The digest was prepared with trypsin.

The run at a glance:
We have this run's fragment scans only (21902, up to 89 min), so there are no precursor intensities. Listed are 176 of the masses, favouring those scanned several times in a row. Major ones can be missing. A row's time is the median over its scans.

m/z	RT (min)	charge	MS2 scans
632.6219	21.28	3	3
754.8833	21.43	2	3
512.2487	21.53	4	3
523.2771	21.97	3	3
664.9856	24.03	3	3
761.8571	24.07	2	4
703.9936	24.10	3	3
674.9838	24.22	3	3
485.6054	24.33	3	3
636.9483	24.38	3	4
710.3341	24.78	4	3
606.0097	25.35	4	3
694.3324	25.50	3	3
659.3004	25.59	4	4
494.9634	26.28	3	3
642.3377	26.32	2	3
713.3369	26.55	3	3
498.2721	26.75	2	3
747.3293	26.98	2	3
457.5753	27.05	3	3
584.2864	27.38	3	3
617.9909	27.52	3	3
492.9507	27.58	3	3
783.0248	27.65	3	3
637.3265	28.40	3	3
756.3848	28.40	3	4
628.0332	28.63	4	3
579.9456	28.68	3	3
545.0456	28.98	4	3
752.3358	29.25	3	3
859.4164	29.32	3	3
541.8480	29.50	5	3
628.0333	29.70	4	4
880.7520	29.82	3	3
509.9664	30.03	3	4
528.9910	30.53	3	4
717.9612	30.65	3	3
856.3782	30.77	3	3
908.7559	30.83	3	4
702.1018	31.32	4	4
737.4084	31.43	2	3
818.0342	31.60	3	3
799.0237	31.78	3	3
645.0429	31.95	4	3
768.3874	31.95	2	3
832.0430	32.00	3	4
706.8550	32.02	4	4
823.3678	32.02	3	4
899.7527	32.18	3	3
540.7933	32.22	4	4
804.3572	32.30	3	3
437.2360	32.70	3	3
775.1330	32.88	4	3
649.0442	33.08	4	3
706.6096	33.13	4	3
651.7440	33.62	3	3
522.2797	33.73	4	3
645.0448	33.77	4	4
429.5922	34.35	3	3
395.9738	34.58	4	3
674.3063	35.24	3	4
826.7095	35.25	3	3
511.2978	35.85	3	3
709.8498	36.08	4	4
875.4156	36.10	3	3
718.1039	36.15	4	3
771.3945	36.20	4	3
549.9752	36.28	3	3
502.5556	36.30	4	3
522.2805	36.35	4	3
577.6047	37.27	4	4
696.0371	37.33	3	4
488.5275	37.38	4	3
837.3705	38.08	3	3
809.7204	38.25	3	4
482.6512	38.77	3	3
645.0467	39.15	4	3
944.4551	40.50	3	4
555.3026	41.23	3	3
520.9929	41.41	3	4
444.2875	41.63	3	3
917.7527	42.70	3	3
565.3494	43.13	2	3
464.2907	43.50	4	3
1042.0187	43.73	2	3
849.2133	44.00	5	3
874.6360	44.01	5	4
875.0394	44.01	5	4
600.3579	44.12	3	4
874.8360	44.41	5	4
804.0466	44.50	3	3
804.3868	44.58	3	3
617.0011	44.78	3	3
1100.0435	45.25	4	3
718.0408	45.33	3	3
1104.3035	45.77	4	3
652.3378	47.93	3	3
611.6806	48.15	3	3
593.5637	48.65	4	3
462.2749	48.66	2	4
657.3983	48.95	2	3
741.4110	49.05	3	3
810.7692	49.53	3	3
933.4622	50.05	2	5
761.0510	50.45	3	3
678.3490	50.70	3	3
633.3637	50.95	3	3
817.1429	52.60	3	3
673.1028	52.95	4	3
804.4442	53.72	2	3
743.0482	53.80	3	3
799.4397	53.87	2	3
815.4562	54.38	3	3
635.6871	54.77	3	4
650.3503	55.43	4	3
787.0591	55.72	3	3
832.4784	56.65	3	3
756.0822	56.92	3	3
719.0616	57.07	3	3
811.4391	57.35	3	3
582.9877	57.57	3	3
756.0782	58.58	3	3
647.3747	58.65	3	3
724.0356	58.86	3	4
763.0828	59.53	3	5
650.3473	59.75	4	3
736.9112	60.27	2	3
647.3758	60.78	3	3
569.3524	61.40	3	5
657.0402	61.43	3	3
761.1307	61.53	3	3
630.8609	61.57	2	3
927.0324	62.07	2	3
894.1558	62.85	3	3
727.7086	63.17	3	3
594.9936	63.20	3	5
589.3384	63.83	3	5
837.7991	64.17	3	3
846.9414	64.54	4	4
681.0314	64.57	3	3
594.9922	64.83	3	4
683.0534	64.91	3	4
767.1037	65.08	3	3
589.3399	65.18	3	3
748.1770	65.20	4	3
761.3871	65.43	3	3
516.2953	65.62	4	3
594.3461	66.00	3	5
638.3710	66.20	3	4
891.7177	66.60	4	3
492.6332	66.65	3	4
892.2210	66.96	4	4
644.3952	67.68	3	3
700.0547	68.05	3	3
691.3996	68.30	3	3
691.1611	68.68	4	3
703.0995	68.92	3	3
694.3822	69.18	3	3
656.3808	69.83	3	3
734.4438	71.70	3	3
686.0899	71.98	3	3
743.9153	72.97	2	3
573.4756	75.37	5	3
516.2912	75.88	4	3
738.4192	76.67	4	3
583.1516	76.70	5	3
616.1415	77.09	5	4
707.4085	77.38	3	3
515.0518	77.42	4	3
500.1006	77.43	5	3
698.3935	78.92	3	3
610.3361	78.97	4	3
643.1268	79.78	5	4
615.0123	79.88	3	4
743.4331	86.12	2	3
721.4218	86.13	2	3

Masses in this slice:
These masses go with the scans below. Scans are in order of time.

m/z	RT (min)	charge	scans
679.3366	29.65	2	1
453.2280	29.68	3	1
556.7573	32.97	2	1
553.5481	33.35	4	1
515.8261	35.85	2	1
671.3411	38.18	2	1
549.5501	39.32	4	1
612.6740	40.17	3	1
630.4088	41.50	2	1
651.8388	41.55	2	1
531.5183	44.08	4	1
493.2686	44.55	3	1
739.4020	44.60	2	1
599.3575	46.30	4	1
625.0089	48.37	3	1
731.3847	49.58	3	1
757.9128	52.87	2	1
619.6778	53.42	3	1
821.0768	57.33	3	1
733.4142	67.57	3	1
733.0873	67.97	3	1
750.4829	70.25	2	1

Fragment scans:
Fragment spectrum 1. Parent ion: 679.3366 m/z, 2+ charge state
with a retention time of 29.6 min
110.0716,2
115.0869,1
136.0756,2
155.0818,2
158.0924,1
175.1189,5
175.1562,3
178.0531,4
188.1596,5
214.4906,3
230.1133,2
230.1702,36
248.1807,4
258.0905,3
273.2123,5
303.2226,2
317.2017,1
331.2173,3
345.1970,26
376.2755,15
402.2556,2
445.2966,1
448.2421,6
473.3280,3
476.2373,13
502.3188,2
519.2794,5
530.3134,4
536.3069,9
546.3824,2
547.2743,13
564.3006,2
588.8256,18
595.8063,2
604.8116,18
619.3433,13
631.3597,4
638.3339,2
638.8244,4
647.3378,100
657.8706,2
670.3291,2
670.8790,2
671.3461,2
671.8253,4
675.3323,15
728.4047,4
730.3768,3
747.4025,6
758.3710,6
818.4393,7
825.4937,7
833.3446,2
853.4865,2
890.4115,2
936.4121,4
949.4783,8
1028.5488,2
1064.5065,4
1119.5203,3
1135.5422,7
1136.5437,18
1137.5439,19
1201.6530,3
Marked peaks: 230.1702 intact tag, 317.2017 a1, 345.1970 b1, 376.2755 y1, 448.2421 a2, 476.2373 b2, 519.2794 a3, 536.3069 y2, 547.2743 b3, 619.3433 y3-CH4SO, 647.3378 a4, 670.3291 precursor-H2O++, 675.3323 b4, 747.4025 y4-CH4SO, 758.3710 b5-CH4SO, 818.4393 y5-CH4SO, 949.4783 y6-CH4SO
Call: (tmt)-DMAQM(ox)C(cam)K(tmt) (prob. 99%)
Looks chimeric with: (tmt)-TAQTPGGTGALR [z=2] - 175.1189 y1, 402.2556 b2, 530.3134 b3, 631.3597 b4, 728.4047 y8, 1028.5488 y11

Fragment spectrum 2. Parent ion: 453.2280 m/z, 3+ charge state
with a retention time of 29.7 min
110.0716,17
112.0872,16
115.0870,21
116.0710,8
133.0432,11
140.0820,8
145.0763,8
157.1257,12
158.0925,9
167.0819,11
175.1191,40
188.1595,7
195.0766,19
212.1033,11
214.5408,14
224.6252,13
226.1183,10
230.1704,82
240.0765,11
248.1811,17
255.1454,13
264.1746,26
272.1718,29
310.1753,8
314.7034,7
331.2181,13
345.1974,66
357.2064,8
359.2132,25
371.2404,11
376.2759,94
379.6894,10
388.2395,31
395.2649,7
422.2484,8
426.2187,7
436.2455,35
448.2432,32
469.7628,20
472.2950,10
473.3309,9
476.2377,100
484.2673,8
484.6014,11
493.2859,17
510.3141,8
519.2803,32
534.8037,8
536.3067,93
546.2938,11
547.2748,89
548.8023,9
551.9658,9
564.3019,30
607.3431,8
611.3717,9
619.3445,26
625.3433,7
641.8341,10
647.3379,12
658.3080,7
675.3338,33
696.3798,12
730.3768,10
The same neutral mass as scan 1, at another charge and at about the same time. The peaks in common include that scan's b1, b2, b3, b4, y1 and y2.
Marked peaks: 133.0432 imm C(cam), 230.1704 intact tag, 345.1974 b1, 376.2759 y1, 448.2432 a2, 476.2377 b2, 519.2803 a3, 536.3067 y2, 547.2748 b3, 619.3445 y3-CH4SO, 647.3379 a4, 658.3080 b4-NH3, 675.3338 b4
Call: (tmt)-DMAQM(ox)C(cam)K(tmt) (prob. 99%)

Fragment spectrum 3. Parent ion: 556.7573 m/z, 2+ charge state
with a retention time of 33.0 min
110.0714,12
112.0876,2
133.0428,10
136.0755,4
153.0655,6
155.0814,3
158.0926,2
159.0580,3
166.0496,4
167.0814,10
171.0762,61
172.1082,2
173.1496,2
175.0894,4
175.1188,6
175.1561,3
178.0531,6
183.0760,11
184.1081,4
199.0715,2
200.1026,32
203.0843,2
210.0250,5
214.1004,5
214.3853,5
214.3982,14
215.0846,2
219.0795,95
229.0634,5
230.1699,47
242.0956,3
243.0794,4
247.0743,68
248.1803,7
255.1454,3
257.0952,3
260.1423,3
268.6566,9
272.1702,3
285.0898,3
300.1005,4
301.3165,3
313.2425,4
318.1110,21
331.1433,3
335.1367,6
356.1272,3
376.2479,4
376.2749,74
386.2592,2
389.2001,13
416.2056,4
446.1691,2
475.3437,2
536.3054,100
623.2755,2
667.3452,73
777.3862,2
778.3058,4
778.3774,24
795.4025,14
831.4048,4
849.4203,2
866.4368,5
Marked peaks: 133.0428 imm C(cam), 172.1082 internal AQ-CO, 175.0894 internal MA-CO, 200.1026 internal AQ, 203.0843 internal MA, 219.0795 a2, 229.0634 b2-H2O, 230.1699 intact tag, 247.0743 b2, 300.1005 b3-H2O, 318.1110 b3, 331.1433 internal MAQ, 376.2749 y1, 446.1691 b4, 536.3054 y2, 667.3452 y3, 778.3774 y4-NH3, 795.4025 y4, 849.4203 y5-NH3, 866.4368 y5
Call: DMAQMC(cam)K(tmt) (prob. 99%)

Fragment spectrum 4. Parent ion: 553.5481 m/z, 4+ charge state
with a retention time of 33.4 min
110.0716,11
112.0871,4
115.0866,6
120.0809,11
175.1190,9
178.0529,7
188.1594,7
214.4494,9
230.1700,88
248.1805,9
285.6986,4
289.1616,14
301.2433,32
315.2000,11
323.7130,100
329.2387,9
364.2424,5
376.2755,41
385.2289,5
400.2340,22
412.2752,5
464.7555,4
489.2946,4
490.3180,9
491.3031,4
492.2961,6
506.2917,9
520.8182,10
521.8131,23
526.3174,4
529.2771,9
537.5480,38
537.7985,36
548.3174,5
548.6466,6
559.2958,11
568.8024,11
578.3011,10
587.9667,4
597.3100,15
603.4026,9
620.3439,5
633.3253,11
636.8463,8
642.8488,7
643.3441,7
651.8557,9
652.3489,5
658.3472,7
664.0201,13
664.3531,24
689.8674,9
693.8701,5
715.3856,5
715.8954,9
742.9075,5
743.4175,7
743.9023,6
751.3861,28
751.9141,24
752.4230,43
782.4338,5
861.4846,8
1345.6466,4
Marked peaks: 112.0871 imm R-NH3, 120.0809 imm F, 230.1700 intact tag, 301.2433 a1, 315.2000 y3-NH3++, 323.7130 y3++, 329.2387 b1, 376.2755 y1, 412.2752 b2-CH4SO, 526.3174 b3-CH4SO, 537.5480 precursor-CH4SO++++, 537.7985 precursor-CH4SO++++ isotope, 568.8024 y7++, 633.3253 y8++, 689.8674 y9++
Call: (tmt)-VM(ox)NSRLEFNNDNRK(tmt) (prob. 90%)

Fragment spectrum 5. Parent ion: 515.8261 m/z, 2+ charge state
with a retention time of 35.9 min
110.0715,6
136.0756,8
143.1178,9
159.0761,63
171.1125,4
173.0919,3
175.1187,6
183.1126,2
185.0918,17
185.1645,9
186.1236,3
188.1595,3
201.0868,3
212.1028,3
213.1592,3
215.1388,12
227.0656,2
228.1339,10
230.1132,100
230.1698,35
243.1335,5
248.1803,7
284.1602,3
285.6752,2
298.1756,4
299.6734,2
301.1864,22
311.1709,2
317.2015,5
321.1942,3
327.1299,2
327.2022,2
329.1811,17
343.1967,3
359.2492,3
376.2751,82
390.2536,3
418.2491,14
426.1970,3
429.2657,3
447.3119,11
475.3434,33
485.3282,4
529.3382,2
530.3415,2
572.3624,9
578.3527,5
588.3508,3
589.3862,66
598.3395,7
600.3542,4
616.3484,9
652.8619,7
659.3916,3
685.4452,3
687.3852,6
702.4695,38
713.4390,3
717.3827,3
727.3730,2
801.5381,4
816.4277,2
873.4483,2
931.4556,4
Marked peaks: 143.1178 internal AV-CO, 159.0761 b2, 171.1125 internal AV, 185.1645 internal VI-CO, 212.1028 b3-H2O, 213.1592 internal VI, 228.1339 internal IN, 230.1132 b3, 230.1698 intact tag, 301.1864 a4, 311.1709 b4-H2O, 327.2022 internal VIN, 329.1811 b4, 359.2492 y1-NH3, 376.2751 y1, 475.3434 y2, 572.3624 y3-NH3, 589.3862 y3, 685.4452 y4-NH3, 702.4695 y4, 801.5381 y5
Call: TGAVINVK(tmt) (prob. 99%)

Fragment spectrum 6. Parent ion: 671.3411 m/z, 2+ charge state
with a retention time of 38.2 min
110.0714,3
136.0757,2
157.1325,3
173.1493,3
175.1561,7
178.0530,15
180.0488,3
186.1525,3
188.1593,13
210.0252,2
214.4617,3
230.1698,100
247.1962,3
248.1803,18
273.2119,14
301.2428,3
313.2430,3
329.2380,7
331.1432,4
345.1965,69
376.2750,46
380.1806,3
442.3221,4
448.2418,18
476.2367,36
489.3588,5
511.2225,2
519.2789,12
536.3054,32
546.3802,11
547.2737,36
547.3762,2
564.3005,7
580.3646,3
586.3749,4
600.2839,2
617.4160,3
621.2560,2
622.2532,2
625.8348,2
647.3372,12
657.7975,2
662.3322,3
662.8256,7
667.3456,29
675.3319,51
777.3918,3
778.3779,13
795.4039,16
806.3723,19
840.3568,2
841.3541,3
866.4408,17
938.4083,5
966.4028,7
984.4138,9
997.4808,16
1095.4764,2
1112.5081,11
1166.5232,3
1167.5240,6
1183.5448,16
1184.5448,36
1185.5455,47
Against scan 3, the neutral mass is about 229.17 Da heavier. The peaks in common include scan 3's y1, y2, y3, y4 and y5. Shifted by that mass: that scan's b2 to 476.2367, b3 to 547.2737, b4 to 675.3319.
Marked peaks: 230.1698 intact tag, 331.1432 internal MAQ, 345.1965 b1, 376.2750 y1, 448.2418 a2, 476.2367 b2, 519.2789 a3, 536.3054 y2, 547.2737 b3, 647.3372 a4, 662.3322 precursor-H2O++, 662.8256 precursor-NH3++, 667.3456 y3, 675.3319 b4, 777.3918 y4-H2O, 778.3779 y4-NH3, 795.4039 y4, 806.3723 b5, 866.4408 y5, 938.4083 a6, 966.4028 b6, 997.4808 y6
Call: (tmt)-DMAQMC(cam)K(tmt) (prob. 99%)

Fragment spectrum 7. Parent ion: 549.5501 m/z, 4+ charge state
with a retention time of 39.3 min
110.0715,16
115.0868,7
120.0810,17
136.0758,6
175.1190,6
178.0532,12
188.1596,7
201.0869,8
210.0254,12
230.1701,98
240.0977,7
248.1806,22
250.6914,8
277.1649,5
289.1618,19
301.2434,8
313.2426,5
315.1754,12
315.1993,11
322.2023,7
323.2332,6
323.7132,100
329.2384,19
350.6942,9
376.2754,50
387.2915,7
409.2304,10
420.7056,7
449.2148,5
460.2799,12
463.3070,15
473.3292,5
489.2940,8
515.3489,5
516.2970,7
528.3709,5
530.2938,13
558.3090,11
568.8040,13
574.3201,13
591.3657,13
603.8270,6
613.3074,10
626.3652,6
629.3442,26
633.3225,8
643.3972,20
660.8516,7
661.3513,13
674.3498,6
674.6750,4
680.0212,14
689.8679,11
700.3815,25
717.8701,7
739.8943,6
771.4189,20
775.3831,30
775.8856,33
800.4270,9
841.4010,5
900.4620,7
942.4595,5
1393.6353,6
Against scan 4, the neutral mass is about 15.99 Da lighter. Shared peaks include that scan's b1, y1, y3++, y7++, y8++ and y9++.
Marked peaks: 120.0810 imm F, 230.1701 intact tag, 301.2434 a1, 315.1993 y3-NH3++, 323.7132 y3++, 329.2384 b1, 376.2754 y1, 409.2304 b5++, 460.2799 b2, 515.3489 y2-NH3, 530.2938 b7++, 568.8040 y7++, 574.3201 b3, 603.8270 b8++, 633.3225 y8++, 660.8516 b9++, 661.3513 b4, 689.8679 y9++, 717.8701 b10++, 775.3831 b11++, 775.8856 b11++ isotope, 800.4270 b5-NH3
Call: (tmt)-VMNSRLEFNNDNRK(tmt) (prob. 99%)

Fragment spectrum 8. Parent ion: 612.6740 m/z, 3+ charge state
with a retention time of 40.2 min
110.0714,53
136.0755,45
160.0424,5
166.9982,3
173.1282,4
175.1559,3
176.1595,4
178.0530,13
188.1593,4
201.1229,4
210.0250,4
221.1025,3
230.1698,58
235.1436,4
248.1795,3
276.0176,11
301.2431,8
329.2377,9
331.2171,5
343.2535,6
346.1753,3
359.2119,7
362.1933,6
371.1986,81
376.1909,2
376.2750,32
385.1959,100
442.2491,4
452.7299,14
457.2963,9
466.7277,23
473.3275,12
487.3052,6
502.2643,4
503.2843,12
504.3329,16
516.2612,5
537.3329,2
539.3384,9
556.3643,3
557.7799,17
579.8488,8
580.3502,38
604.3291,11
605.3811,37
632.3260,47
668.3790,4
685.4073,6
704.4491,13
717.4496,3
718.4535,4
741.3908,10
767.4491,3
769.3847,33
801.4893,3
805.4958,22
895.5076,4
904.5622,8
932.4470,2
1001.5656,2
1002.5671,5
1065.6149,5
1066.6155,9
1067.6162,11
Marked peaks: 110.0714 imm H, 136.0755 imm Y, 173.1282 internal VT-CO, 201.1229 internal VT, 230.1698 intact tag, 343.2535 b1, 376.1909 b4-H2O++, 376.2750 y1, 385.1959 b4++, 466.7277 b5++, 487.3052 y2-NH3, 503.2843 b2, 504.3329 y2, 516.2612 b6++, 557.7799 b7-H2O++, 604.3291 a3, 605.3811 y3, 632.3260 b3, 704.4491 y4, 741.3908 a4, 769.3847 b4, 805.4958 y5, 904.5622 y6, 932.4470 b5
Call: (tmt)-IC(cam)EHYVTVTQK(tmt) (prob. 99%)

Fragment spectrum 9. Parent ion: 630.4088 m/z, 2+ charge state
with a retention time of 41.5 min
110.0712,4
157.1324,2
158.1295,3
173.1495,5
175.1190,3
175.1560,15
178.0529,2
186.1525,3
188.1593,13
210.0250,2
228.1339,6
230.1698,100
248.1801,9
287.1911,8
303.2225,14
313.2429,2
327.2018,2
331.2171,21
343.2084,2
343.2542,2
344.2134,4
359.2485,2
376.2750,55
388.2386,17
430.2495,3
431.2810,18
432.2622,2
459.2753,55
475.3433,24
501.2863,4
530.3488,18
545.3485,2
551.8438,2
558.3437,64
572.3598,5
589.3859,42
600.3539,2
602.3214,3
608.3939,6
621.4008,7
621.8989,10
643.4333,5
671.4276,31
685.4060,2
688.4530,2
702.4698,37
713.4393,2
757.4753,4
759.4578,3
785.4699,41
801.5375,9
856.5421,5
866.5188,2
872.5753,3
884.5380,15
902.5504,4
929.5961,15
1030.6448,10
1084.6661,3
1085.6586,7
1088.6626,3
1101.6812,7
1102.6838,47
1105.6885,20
Compared with scan 5, the neutral mass is about 229.17 Da heavier. Shared peaks include scan 5's y1, y2, y3, y4 and y5. Shifted by that mass: that scan's b2 to 388.2386, b3 to 459.2753, b4 to 558.3437.
Marked peaks: 228.1339 internal IN, 230.1698 intact tag, 303.2225 a1, 327.2018 internal VIN, 331.2171 b1, 359.2485 y1-NH3, 376.2750 y1, 388.2386 b2, 431.2810 a3, 459.2753 b3, 475.3433 y2, 530.3488 a4, 558.3437 b4, 572.3598 y3-NH3, 589.3859 y3, 621.4008 precursor-H2O++, 621.8989 precursor-NH3++, 643.4333 a5, 671.4276 b5, 702.4698 y4, 757.4753 a6, 785.4699 b6, 801.5375 y5, 856.5421 a7, 872.5753 y6, 884.5380 b7, 929.5961 y7
Call: (tmt)-TGAVINVK(tmt) (prob. 99%)

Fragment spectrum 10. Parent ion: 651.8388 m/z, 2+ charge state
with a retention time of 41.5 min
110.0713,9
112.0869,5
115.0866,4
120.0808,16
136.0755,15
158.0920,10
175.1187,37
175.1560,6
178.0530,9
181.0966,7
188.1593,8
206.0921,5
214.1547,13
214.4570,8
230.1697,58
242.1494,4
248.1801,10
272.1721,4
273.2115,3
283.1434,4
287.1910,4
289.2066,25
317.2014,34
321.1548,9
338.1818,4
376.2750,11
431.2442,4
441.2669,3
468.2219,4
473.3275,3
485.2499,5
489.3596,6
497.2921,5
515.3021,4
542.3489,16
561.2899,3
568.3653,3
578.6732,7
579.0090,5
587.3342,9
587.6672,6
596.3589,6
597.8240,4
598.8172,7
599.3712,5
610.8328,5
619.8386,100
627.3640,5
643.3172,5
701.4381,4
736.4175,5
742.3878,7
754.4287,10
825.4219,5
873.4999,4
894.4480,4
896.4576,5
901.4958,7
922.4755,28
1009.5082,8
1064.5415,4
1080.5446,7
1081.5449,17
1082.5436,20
Marked peaks: 112.0869 imm R-NH3, 120.0808 imm F, 136.0755 imm Y, 158.0920 y1-NH3, 175.1187 y1, 230.1697 intact tag, 289.2066 a1, 317.2014 b1, 321.1548 y2-NH3, 338.1818 y2, 468.2219 y3-NH3, 485.2499 y3, 497.2921 b3-CH4SO, 561.2899 b3, 596.3589 b4-CH4SO, 619.8386 precursor-CH4SO++, 643.3172 y5, 742.3878 y6, 754.4287 b6-CH4SO, 825.4219 y7-CH4SO, 901.4958 b7-CH4SO, 922.4755 y8-CH4SO
Call: (tmt)-SPM(ox)VGTFYR (prob. 99%)

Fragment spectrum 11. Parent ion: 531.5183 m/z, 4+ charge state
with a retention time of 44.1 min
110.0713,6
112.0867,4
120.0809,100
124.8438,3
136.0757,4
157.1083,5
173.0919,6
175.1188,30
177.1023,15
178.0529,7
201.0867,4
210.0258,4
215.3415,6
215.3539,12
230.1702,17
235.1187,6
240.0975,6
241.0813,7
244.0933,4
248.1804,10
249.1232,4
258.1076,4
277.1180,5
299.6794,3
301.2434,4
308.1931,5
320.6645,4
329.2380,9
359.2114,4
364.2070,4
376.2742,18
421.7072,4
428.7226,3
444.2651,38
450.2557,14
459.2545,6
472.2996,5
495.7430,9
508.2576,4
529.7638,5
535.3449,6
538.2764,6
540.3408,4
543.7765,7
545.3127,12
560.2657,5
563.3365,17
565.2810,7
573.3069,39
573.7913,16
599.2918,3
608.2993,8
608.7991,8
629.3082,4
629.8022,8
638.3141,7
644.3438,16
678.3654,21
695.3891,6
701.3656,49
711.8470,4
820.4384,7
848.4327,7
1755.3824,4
Marked peaks: 112.0867 imm R-NH3, 120.0809 imm F, 157.1083 y1-H2O, 173.0919 internal EA-CO, 175.1188 y1, 201.0867 internal EA, 230.1702 intact tag, 240.0975 internal EQ-H2O, 249.1232 internal FE-CO, 258.1076 internal EQ, 277.1180 internal FE, 299.6794 y4-NH3++, 301.2434 a1, 308.1931 y4++, 329.2380 b1, 428.7226 y6-NH3++, 444.2651 b2, 529.7638 y8-NH3++, 538.2764 y8++, 545.3127 a3, 565.2810 y9-NH3++, 573.3069 b3, 573.7913 y9++, 629.3082 y10-H2O++, 629.8022 y10-NH3++, 638.3141 y10++, 644.3438 b4, 701.3656 b5, 711.8470 y11++, 820.4384 a6, 848.4327 b6
Call: (tmt)-VDEAGFEAAMEEQRRR (prob. 99%)

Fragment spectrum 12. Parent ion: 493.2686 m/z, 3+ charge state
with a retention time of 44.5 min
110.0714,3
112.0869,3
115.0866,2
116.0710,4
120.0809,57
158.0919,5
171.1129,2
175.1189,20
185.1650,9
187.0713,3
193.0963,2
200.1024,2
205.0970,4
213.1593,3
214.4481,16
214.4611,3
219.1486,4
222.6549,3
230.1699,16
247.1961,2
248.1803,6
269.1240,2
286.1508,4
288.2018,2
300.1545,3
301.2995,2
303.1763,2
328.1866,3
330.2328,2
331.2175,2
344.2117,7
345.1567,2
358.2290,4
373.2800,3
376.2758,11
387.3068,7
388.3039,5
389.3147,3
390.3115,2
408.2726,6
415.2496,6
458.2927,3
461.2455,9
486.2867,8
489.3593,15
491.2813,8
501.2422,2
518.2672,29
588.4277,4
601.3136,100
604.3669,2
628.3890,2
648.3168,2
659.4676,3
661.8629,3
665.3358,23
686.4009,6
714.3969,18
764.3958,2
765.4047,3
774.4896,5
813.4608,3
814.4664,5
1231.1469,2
Marked peaks: 112.0869 imm R-NH3, 120.0809 imm F, 158.0919 y1-NH3, 175.1189 y1, 185.1650 internal IV-CO, 187.0713 internal AD, 200.1024 internal AQ, 205.0970 internal FG, 213.1593 internal IV, 230.1699 intact tag, 286.1508 y2-NH3, 300.1545 internal ADI, 303.1763 y2, 328.1866 internal DIV, 330.2328 a1, 358.2290 b1, 415.2496 b2, 458.2927 a3, 461.2455 y4, 486.2867 b3, 501.2422 y5-NH3, 518.2672 y5, 601.3136 b4, 665.3358 y6, 686.4009 a5, 714.3969 b5, 813.4608 b6
Call: (tmt)-QGADIVFGSAQR (prob. 99%)

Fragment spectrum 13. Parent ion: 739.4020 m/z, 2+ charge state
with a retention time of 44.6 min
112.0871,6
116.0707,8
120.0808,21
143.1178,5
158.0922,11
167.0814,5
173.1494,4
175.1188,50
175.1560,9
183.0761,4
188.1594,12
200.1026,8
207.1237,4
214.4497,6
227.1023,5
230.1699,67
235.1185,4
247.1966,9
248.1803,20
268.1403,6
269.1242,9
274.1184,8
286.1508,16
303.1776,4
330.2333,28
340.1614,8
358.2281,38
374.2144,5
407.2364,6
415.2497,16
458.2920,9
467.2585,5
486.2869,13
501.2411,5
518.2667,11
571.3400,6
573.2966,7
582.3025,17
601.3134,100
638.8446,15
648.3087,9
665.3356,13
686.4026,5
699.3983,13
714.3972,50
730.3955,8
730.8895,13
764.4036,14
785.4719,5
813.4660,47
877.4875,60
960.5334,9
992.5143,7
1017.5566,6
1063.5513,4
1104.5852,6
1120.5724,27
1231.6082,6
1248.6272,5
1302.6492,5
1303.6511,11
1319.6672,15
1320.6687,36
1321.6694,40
Same neutral mass as scan 12, at another charge and at about the same time. The peaks in common include scan 12's b3, b4, b5, b6, y1, y2, y5 and y6.
Marked peaks: 112.0871 imm R-NH3, 120.0808 imm F, 158.0922 y1-NH3, 175.1188 y1, 200.1026 internal AQ, 230.1699 intact tag, 286.1508 y2-NH3, 303.1776 y2, 330.2333 a1, 358.2281 b1, 374.2144 y3, 415.2497 b2, 458.2920 a3, 486.2869 b3, 501.2411 y5-NH3, 518.2667 y5, 601.3134 b4, 648.3087 y6-NH3, 665.3356 y6, 686.4026 a5, 714.3972 b5, 730.3955 precursor-H2O++, 730.8895 precursor-NH3++, 764.4036 y7, 785.4719 a6, 813.4660 b6, 877.4875 y8, 960.5334 b7, 992.5143 y9, 1017.5566 b8, 1063.5513 y10, 1104.5852 b9, 1120.5724 y11
Call: (tmt)-QGADIVFGSAQR (prob. 99%)

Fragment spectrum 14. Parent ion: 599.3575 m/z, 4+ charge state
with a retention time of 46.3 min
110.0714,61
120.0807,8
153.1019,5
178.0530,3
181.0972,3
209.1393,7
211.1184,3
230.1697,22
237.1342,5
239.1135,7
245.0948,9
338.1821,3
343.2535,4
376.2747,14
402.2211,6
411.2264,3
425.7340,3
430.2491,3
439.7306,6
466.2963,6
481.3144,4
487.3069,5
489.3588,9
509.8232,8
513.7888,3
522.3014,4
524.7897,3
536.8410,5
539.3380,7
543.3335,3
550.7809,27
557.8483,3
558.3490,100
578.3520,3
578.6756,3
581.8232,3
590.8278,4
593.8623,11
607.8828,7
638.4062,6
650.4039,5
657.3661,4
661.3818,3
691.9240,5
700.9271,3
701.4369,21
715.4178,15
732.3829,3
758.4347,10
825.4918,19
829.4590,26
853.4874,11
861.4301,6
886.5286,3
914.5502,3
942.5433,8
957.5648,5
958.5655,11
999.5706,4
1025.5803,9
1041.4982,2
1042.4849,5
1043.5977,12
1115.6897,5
Marked peaks: 110.0714 imm H, 209.1393 internal HV-CO, 211.1184 internal TH-CO, 230.1697 intact tag, 237.1342 internal HV, 239.1135 internal TH, 338.1821 internal THV, 343.2535 b1, 376.2747 y1, 481.3144 y5++, 487.3069 b3, 509.8232 y6++, 558.3490 y7++, 581.8232 b9-H2O++, 590.8278 b9++, 607.8828 y8++, 715.4178 b5, 829.4590 b6, 914.5502 a7, 942.5433 b7, 1025.5803 b8-H2O, 1043.5977 b8, 1115.6897 y7
Call: (tmt)-IGSLDNITHVPGGGNK(tmt)K(tmt) (prob. 99%)

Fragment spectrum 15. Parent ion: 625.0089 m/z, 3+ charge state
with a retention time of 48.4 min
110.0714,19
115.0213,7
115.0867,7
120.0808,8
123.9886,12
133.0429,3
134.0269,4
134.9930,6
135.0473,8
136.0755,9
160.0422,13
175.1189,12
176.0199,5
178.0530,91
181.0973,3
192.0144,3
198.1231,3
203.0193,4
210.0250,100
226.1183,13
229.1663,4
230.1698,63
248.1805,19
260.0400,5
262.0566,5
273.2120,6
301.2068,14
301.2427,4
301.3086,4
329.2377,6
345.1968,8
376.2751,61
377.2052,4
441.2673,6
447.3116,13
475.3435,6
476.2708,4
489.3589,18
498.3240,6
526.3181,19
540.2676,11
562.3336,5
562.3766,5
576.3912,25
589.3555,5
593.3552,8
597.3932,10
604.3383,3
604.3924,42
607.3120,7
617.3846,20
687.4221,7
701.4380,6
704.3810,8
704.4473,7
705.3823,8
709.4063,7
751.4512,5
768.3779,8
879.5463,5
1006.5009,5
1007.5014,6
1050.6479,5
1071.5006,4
Marked peaks: 136.0755 imm Y, 230.1698 intact tag, 376.2751 y1, 377.2052 b1, 476.2708 b2-CH4SO, 489.3589 y2, 540.2676 b2, 576.3912 y3, 589.3555 b3-CH4SO, 687.4221 y4-NH3, 704.3810 b4-CH4SO, 704.4473 y4, 768.3779 b4, 1006.5009 b7-CH4SO, 1007.5014 b7-CH4SO isotope
Call: (tmt)-M(ox)YLDTSNVQSLK(tmt) (prob. 99%)

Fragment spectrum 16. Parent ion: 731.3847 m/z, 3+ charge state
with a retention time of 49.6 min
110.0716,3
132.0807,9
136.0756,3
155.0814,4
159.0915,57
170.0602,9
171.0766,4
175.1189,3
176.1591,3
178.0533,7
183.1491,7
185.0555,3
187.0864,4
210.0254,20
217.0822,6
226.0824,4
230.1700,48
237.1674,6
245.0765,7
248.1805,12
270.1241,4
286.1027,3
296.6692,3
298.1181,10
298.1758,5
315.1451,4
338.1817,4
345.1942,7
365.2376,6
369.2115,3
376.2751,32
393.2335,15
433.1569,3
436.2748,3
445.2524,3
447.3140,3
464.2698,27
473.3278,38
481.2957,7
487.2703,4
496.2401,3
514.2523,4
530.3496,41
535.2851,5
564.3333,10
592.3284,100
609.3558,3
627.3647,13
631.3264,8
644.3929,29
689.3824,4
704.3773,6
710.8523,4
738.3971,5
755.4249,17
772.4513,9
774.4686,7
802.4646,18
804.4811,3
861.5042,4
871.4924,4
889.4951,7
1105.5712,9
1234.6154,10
Marked peaks: 136.0756 imm Y, 155.0814 internal GP, 159.0915 imm W, 217.0822 internal TD, 230.1700 intact tag, 237.1674 y2++, 245.0765 internal DE, 298.1758 internal PLS, 315.1451 internal WQ, 365.2376 a1, 376.2751 y1, 393.2335 b1, 433.1569 internal STDE, 436.2748 a2, 464.2698 b2, 473.3278 y2, 514.2523 internal PLSTD, 530.3496 y3, 535.2851 y7-H2O++, 564.3333 a3, 592.3284 b3, 627.3647 y4-NH3, 644.3929 y4, 689.3824 b4, 755.4249 y5-NH3, 772.4513 y5, 774.4686 a5, 802.4646 b5, 861.5042 a6, 871.4924 b6-H2O, 889.4951 b6, 1105.5712 b8, 1234.6154 b9
Call: (tmt)-YAQPLSTDEWQNGPK(tmt) (prob. 99%)

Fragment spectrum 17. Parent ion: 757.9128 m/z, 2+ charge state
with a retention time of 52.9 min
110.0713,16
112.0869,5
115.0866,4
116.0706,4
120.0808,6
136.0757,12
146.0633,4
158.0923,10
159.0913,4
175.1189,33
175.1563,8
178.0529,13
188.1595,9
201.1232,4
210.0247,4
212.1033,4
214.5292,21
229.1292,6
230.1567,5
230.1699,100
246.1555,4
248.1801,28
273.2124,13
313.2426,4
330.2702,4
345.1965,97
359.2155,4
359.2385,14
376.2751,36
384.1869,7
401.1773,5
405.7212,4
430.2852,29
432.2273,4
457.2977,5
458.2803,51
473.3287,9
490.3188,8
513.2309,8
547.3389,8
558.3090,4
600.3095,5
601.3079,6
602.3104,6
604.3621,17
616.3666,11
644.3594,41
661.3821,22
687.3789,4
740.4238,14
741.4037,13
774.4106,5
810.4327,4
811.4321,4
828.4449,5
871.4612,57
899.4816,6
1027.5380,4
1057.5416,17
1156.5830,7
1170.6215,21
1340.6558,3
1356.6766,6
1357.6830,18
Marked peaks: 112.0869 imm R-NH3, 158.0923 y1-NH3, 159.0913 imm W, 175.1189 y1, 229.1292 y2-NH3, 230.1699 intact tag, 246.1555 y2, 345.1965 b1, 359.2385 y3, 384.1869 internal PSAQ, 430.2852 a2, 458.2803 b2, 513.2309 internal PSAQE, 616.3666 a3, 644.3594 b3, 687.3789 y6, 774.4106 y7, 810.4327 b5-H2O, 811.4321 b5-H2O isotope, 828.4449 b5, 871.4612 y8, 899.4816 b6, 1027.5380 b7, 1057.5416 y9, 1156.5830 b8, 1170.6215 y10
Call: (tmt)-DIWPSAQEIAR (prob. 99%)

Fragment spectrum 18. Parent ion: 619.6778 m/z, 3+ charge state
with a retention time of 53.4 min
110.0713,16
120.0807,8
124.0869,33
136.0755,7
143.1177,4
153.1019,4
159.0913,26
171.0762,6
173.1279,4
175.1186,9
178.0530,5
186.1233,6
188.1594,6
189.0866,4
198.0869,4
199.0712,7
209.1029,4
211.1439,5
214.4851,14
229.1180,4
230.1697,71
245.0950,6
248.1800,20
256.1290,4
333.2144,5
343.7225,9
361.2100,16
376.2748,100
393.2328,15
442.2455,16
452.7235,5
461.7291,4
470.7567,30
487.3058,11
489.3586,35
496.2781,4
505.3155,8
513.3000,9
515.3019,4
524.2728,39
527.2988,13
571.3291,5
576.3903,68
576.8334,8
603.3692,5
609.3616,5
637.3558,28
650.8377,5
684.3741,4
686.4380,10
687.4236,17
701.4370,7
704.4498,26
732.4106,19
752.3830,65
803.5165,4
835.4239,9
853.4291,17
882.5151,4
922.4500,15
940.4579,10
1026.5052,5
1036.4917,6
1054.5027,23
Against scan 15, the neutral mass is about 15.99 Da lighter. Recurring here: scan 15's y1, y2, y3 and y4. Shifted by that mass: that scan's b1 to 361.2100, b2 to 524.2728, b4 to 752.3830.
Marked peaks: 136.0755 imm Y, 171.0762 internal TS-H2O, 189.0866 internal TS, 229.1180 internal LD, 230.1697 intact tag, 333.2144 a1, 343.7225 y4-H2O++, 361.2100 b1, 376.2748 y1, 489.3586 y2, 496.2781 a2, 524.2728 b2, 576.3903 y3, 609.3616 a3, 637.3558 b3, 686.4380 y4-H2O, 687.4236 y4-NH3, 704.4498 y4, 752.3830 b4, 803.5165 y5, 835.4239 b5-H2O, 853.4291 b5, 922.4500 b6-H2O, 940.4579 b6, 1026.5052 a7, 1036.4917 b7-H2O, 1054.5027 b7
Call: (tmt)-MYLDTSNVQSLK(tmt) (prob. 99%)

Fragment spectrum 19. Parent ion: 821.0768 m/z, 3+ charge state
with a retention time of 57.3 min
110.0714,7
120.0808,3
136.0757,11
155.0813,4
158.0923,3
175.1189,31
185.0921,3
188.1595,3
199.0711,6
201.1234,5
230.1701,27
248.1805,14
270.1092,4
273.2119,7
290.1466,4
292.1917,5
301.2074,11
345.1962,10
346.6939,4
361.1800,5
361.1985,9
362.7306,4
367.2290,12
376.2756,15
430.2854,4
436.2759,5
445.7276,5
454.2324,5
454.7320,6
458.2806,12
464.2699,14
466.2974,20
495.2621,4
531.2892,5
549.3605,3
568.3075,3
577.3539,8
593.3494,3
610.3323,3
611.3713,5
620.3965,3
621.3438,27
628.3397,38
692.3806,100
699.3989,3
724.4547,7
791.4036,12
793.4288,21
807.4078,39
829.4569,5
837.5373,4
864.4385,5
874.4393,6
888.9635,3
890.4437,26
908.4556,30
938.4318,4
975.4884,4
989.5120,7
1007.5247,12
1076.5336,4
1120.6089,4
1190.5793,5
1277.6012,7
Marked peaks: no assignments
Call: unassigned

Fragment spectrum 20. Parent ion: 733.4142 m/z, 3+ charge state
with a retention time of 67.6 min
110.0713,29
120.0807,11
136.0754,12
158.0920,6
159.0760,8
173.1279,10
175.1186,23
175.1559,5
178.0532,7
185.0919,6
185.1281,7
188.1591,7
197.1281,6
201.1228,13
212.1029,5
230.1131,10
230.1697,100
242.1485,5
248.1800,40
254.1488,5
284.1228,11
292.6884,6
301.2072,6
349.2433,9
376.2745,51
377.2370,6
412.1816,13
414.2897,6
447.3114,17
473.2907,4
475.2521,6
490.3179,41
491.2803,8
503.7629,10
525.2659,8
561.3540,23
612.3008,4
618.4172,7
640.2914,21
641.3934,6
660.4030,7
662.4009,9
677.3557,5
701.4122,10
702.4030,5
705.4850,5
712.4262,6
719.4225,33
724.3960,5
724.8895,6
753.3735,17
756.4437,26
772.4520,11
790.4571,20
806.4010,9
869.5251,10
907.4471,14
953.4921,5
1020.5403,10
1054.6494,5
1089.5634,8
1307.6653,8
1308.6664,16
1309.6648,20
Marked peaks: 110.0713 imm H, 230.1697 intact tag, 292.6884 y3++, 301.2072 b1, 376.2745 y1, 414.2897 b2, 447.3114 y2, 641.3934 y4, 712.4262 y5, 756.4437 b5, 869.5251 b6
Call: (tmt)-AIINDILAGM(ox)LDAGHAK(tmt) as its M+1 isotope (prob. 90%)

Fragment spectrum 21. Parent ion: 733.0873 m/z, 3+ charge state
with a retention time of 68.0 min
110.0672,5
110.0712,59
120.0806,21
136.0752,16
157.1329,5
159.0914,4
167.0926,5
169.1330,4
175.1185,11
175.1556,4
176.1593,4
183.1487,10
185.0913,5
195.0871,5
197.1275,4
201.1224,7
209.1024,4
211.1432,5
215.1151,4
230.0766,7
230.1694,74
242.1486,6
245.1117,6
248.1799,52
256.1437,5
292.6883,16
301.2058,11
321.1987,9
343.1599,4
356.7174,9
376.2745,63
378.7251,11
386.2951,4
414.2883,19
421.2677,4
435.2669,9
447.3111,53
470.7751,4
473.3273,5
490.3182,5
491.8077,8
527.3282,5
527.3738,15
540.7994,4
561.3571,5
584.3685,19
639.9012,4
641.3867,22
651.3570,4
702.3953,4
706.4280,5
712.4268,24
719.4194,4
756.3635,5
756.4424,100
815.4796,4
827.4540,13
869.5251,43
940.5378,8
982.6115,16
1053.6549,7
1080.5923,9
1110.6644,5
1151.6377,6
Marked peaks: 110.0712 imm H, 167.0926 internal GH-CO, 195.0871 internal GH, 209.1024 internal HA, 230.0766 internal ND, 230.1694 intact tag, 242.1486 internal LAG, 292.6883 y3++, 301.2058 b1, 321.1987 y4++, 343.1599 internal IND, 356.7174 y5++, 376.2745 y1, 386.2951 a2, 414.2883 b2, 447.3111 y2, 470.7751 y7++, 527.3738 b3, 584.3685 y3, 641.3867 y4, 712.4268 y5, 756.4424 b5, 827.4540 y6, 869.5251 b6, 940.5378 y7, 982.6115 b7, 1053.6549 b8, 1080.5923 y9-CH4SO, 1110.6644 b9, 1151.6377 y10-CH4SO
Call: (tmt)-AIINDILAGM(ox)LDAGHAK(tmt) (prob. 99%)

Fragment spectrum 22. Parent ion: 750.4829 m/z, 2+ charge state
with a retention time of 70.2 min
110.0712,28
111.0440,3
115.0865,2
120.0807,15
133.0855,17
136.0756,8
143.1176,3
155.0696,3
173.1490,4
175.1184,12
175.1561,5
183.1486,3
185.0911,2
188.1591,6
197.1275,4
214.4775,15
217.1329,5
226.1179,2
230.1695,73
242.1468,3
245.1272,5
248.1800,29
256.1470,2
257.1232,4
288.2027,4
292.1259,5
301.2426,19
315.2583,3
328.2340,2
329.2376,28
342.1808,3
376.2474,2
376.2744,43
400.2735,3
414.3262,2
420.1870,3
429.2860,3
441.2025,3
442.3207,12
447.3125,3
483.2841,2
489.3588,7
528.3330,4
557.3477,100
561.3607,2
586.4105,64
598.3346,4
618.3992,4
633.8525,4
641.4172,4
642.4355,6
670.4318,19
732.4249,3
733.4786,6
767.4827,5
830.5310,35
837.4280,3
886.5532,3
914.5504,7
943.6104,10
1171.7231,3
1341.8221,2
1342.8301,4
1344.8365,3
Marked peaks: 120.0807 imm F, 217.1329 internal PF-CO, 230.1695 intact tag, 245.1272 internal PF, 301.2426 a1, 329.2376 b1, 342.1808 internal PFP, 376.2744 y1, 414.3262 a2, 442.3207 b2, 489.3588 y2, 557.3477 b3, 586.4105 y3, 642.4355 a4, 670.4318 b4, 733.4786 y4, 767.4827 b5, 830.5310 y5, 886.5532 a6, 914.5504 b6, 943.6104 y6, 1171.7231 y8
Call: (tmt)-VIDIPFPLK(tmt) (prob. 99%)

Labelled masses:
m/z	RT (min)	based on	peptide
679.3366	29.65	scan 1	(tmt)-DMAQM(ox)C(cam)K(tmt)
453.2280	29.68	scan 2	(tmt)-DMAQM(ox)C(cam)K(tmt)
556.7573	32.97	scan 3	DMAQMC(cam)K(tmt)
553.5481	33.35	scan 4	(tmt)-VM(ox)NSRLEFNNDNRK(tmt)
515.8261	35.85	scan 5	TGAVINVK(tmt)
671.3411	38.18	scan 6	(tmt)-DMAQMC(cam)K(tmt)
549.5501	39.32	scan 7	(tmt)-VMNSRLEFNNDNRK(tmt)
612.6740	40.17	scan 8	(tmt)-IC(cam)EHYVTVTQK(tmt)
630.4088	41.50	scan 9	(tmt)-TGAVINVK(tmt)
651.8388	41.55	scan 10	(tmt)-SPM(ox)VGTFYR
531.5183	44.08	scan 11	(tmt)-VDEAGFEAAMEEQRRR
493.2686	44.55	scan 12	(tmt)-QGADIVFGSAQR
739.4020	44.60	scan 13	(tmt)-QGADIVFGSAQR
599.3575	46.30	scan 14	(tmt)-IGSLDNITHVPGGGNK(tmt)K(tmt)
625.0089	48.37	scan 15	(tmt)-M(ox)YLDTSNVQSLK(tmt)
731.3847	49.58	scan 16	(tmt)-YAQPLSTDEWQNGPK(tmt)
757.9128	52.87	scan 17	(tmt)-DIWPSAQEIAR
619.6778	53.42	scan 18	(tmt)-MYLDTSNVQSLK(tmt)
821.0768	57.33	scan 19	unknown
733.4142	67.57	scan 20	(tmt)-AIINDILAGM(ox)LDAGHAK(tmt) as its M+1 isotope
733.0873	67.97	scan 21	(tmt)-AIINDILAGM(ox)LDAGHAK(tmt)
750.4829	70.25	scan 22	(tmt)-VIDIPFPLK(tmt)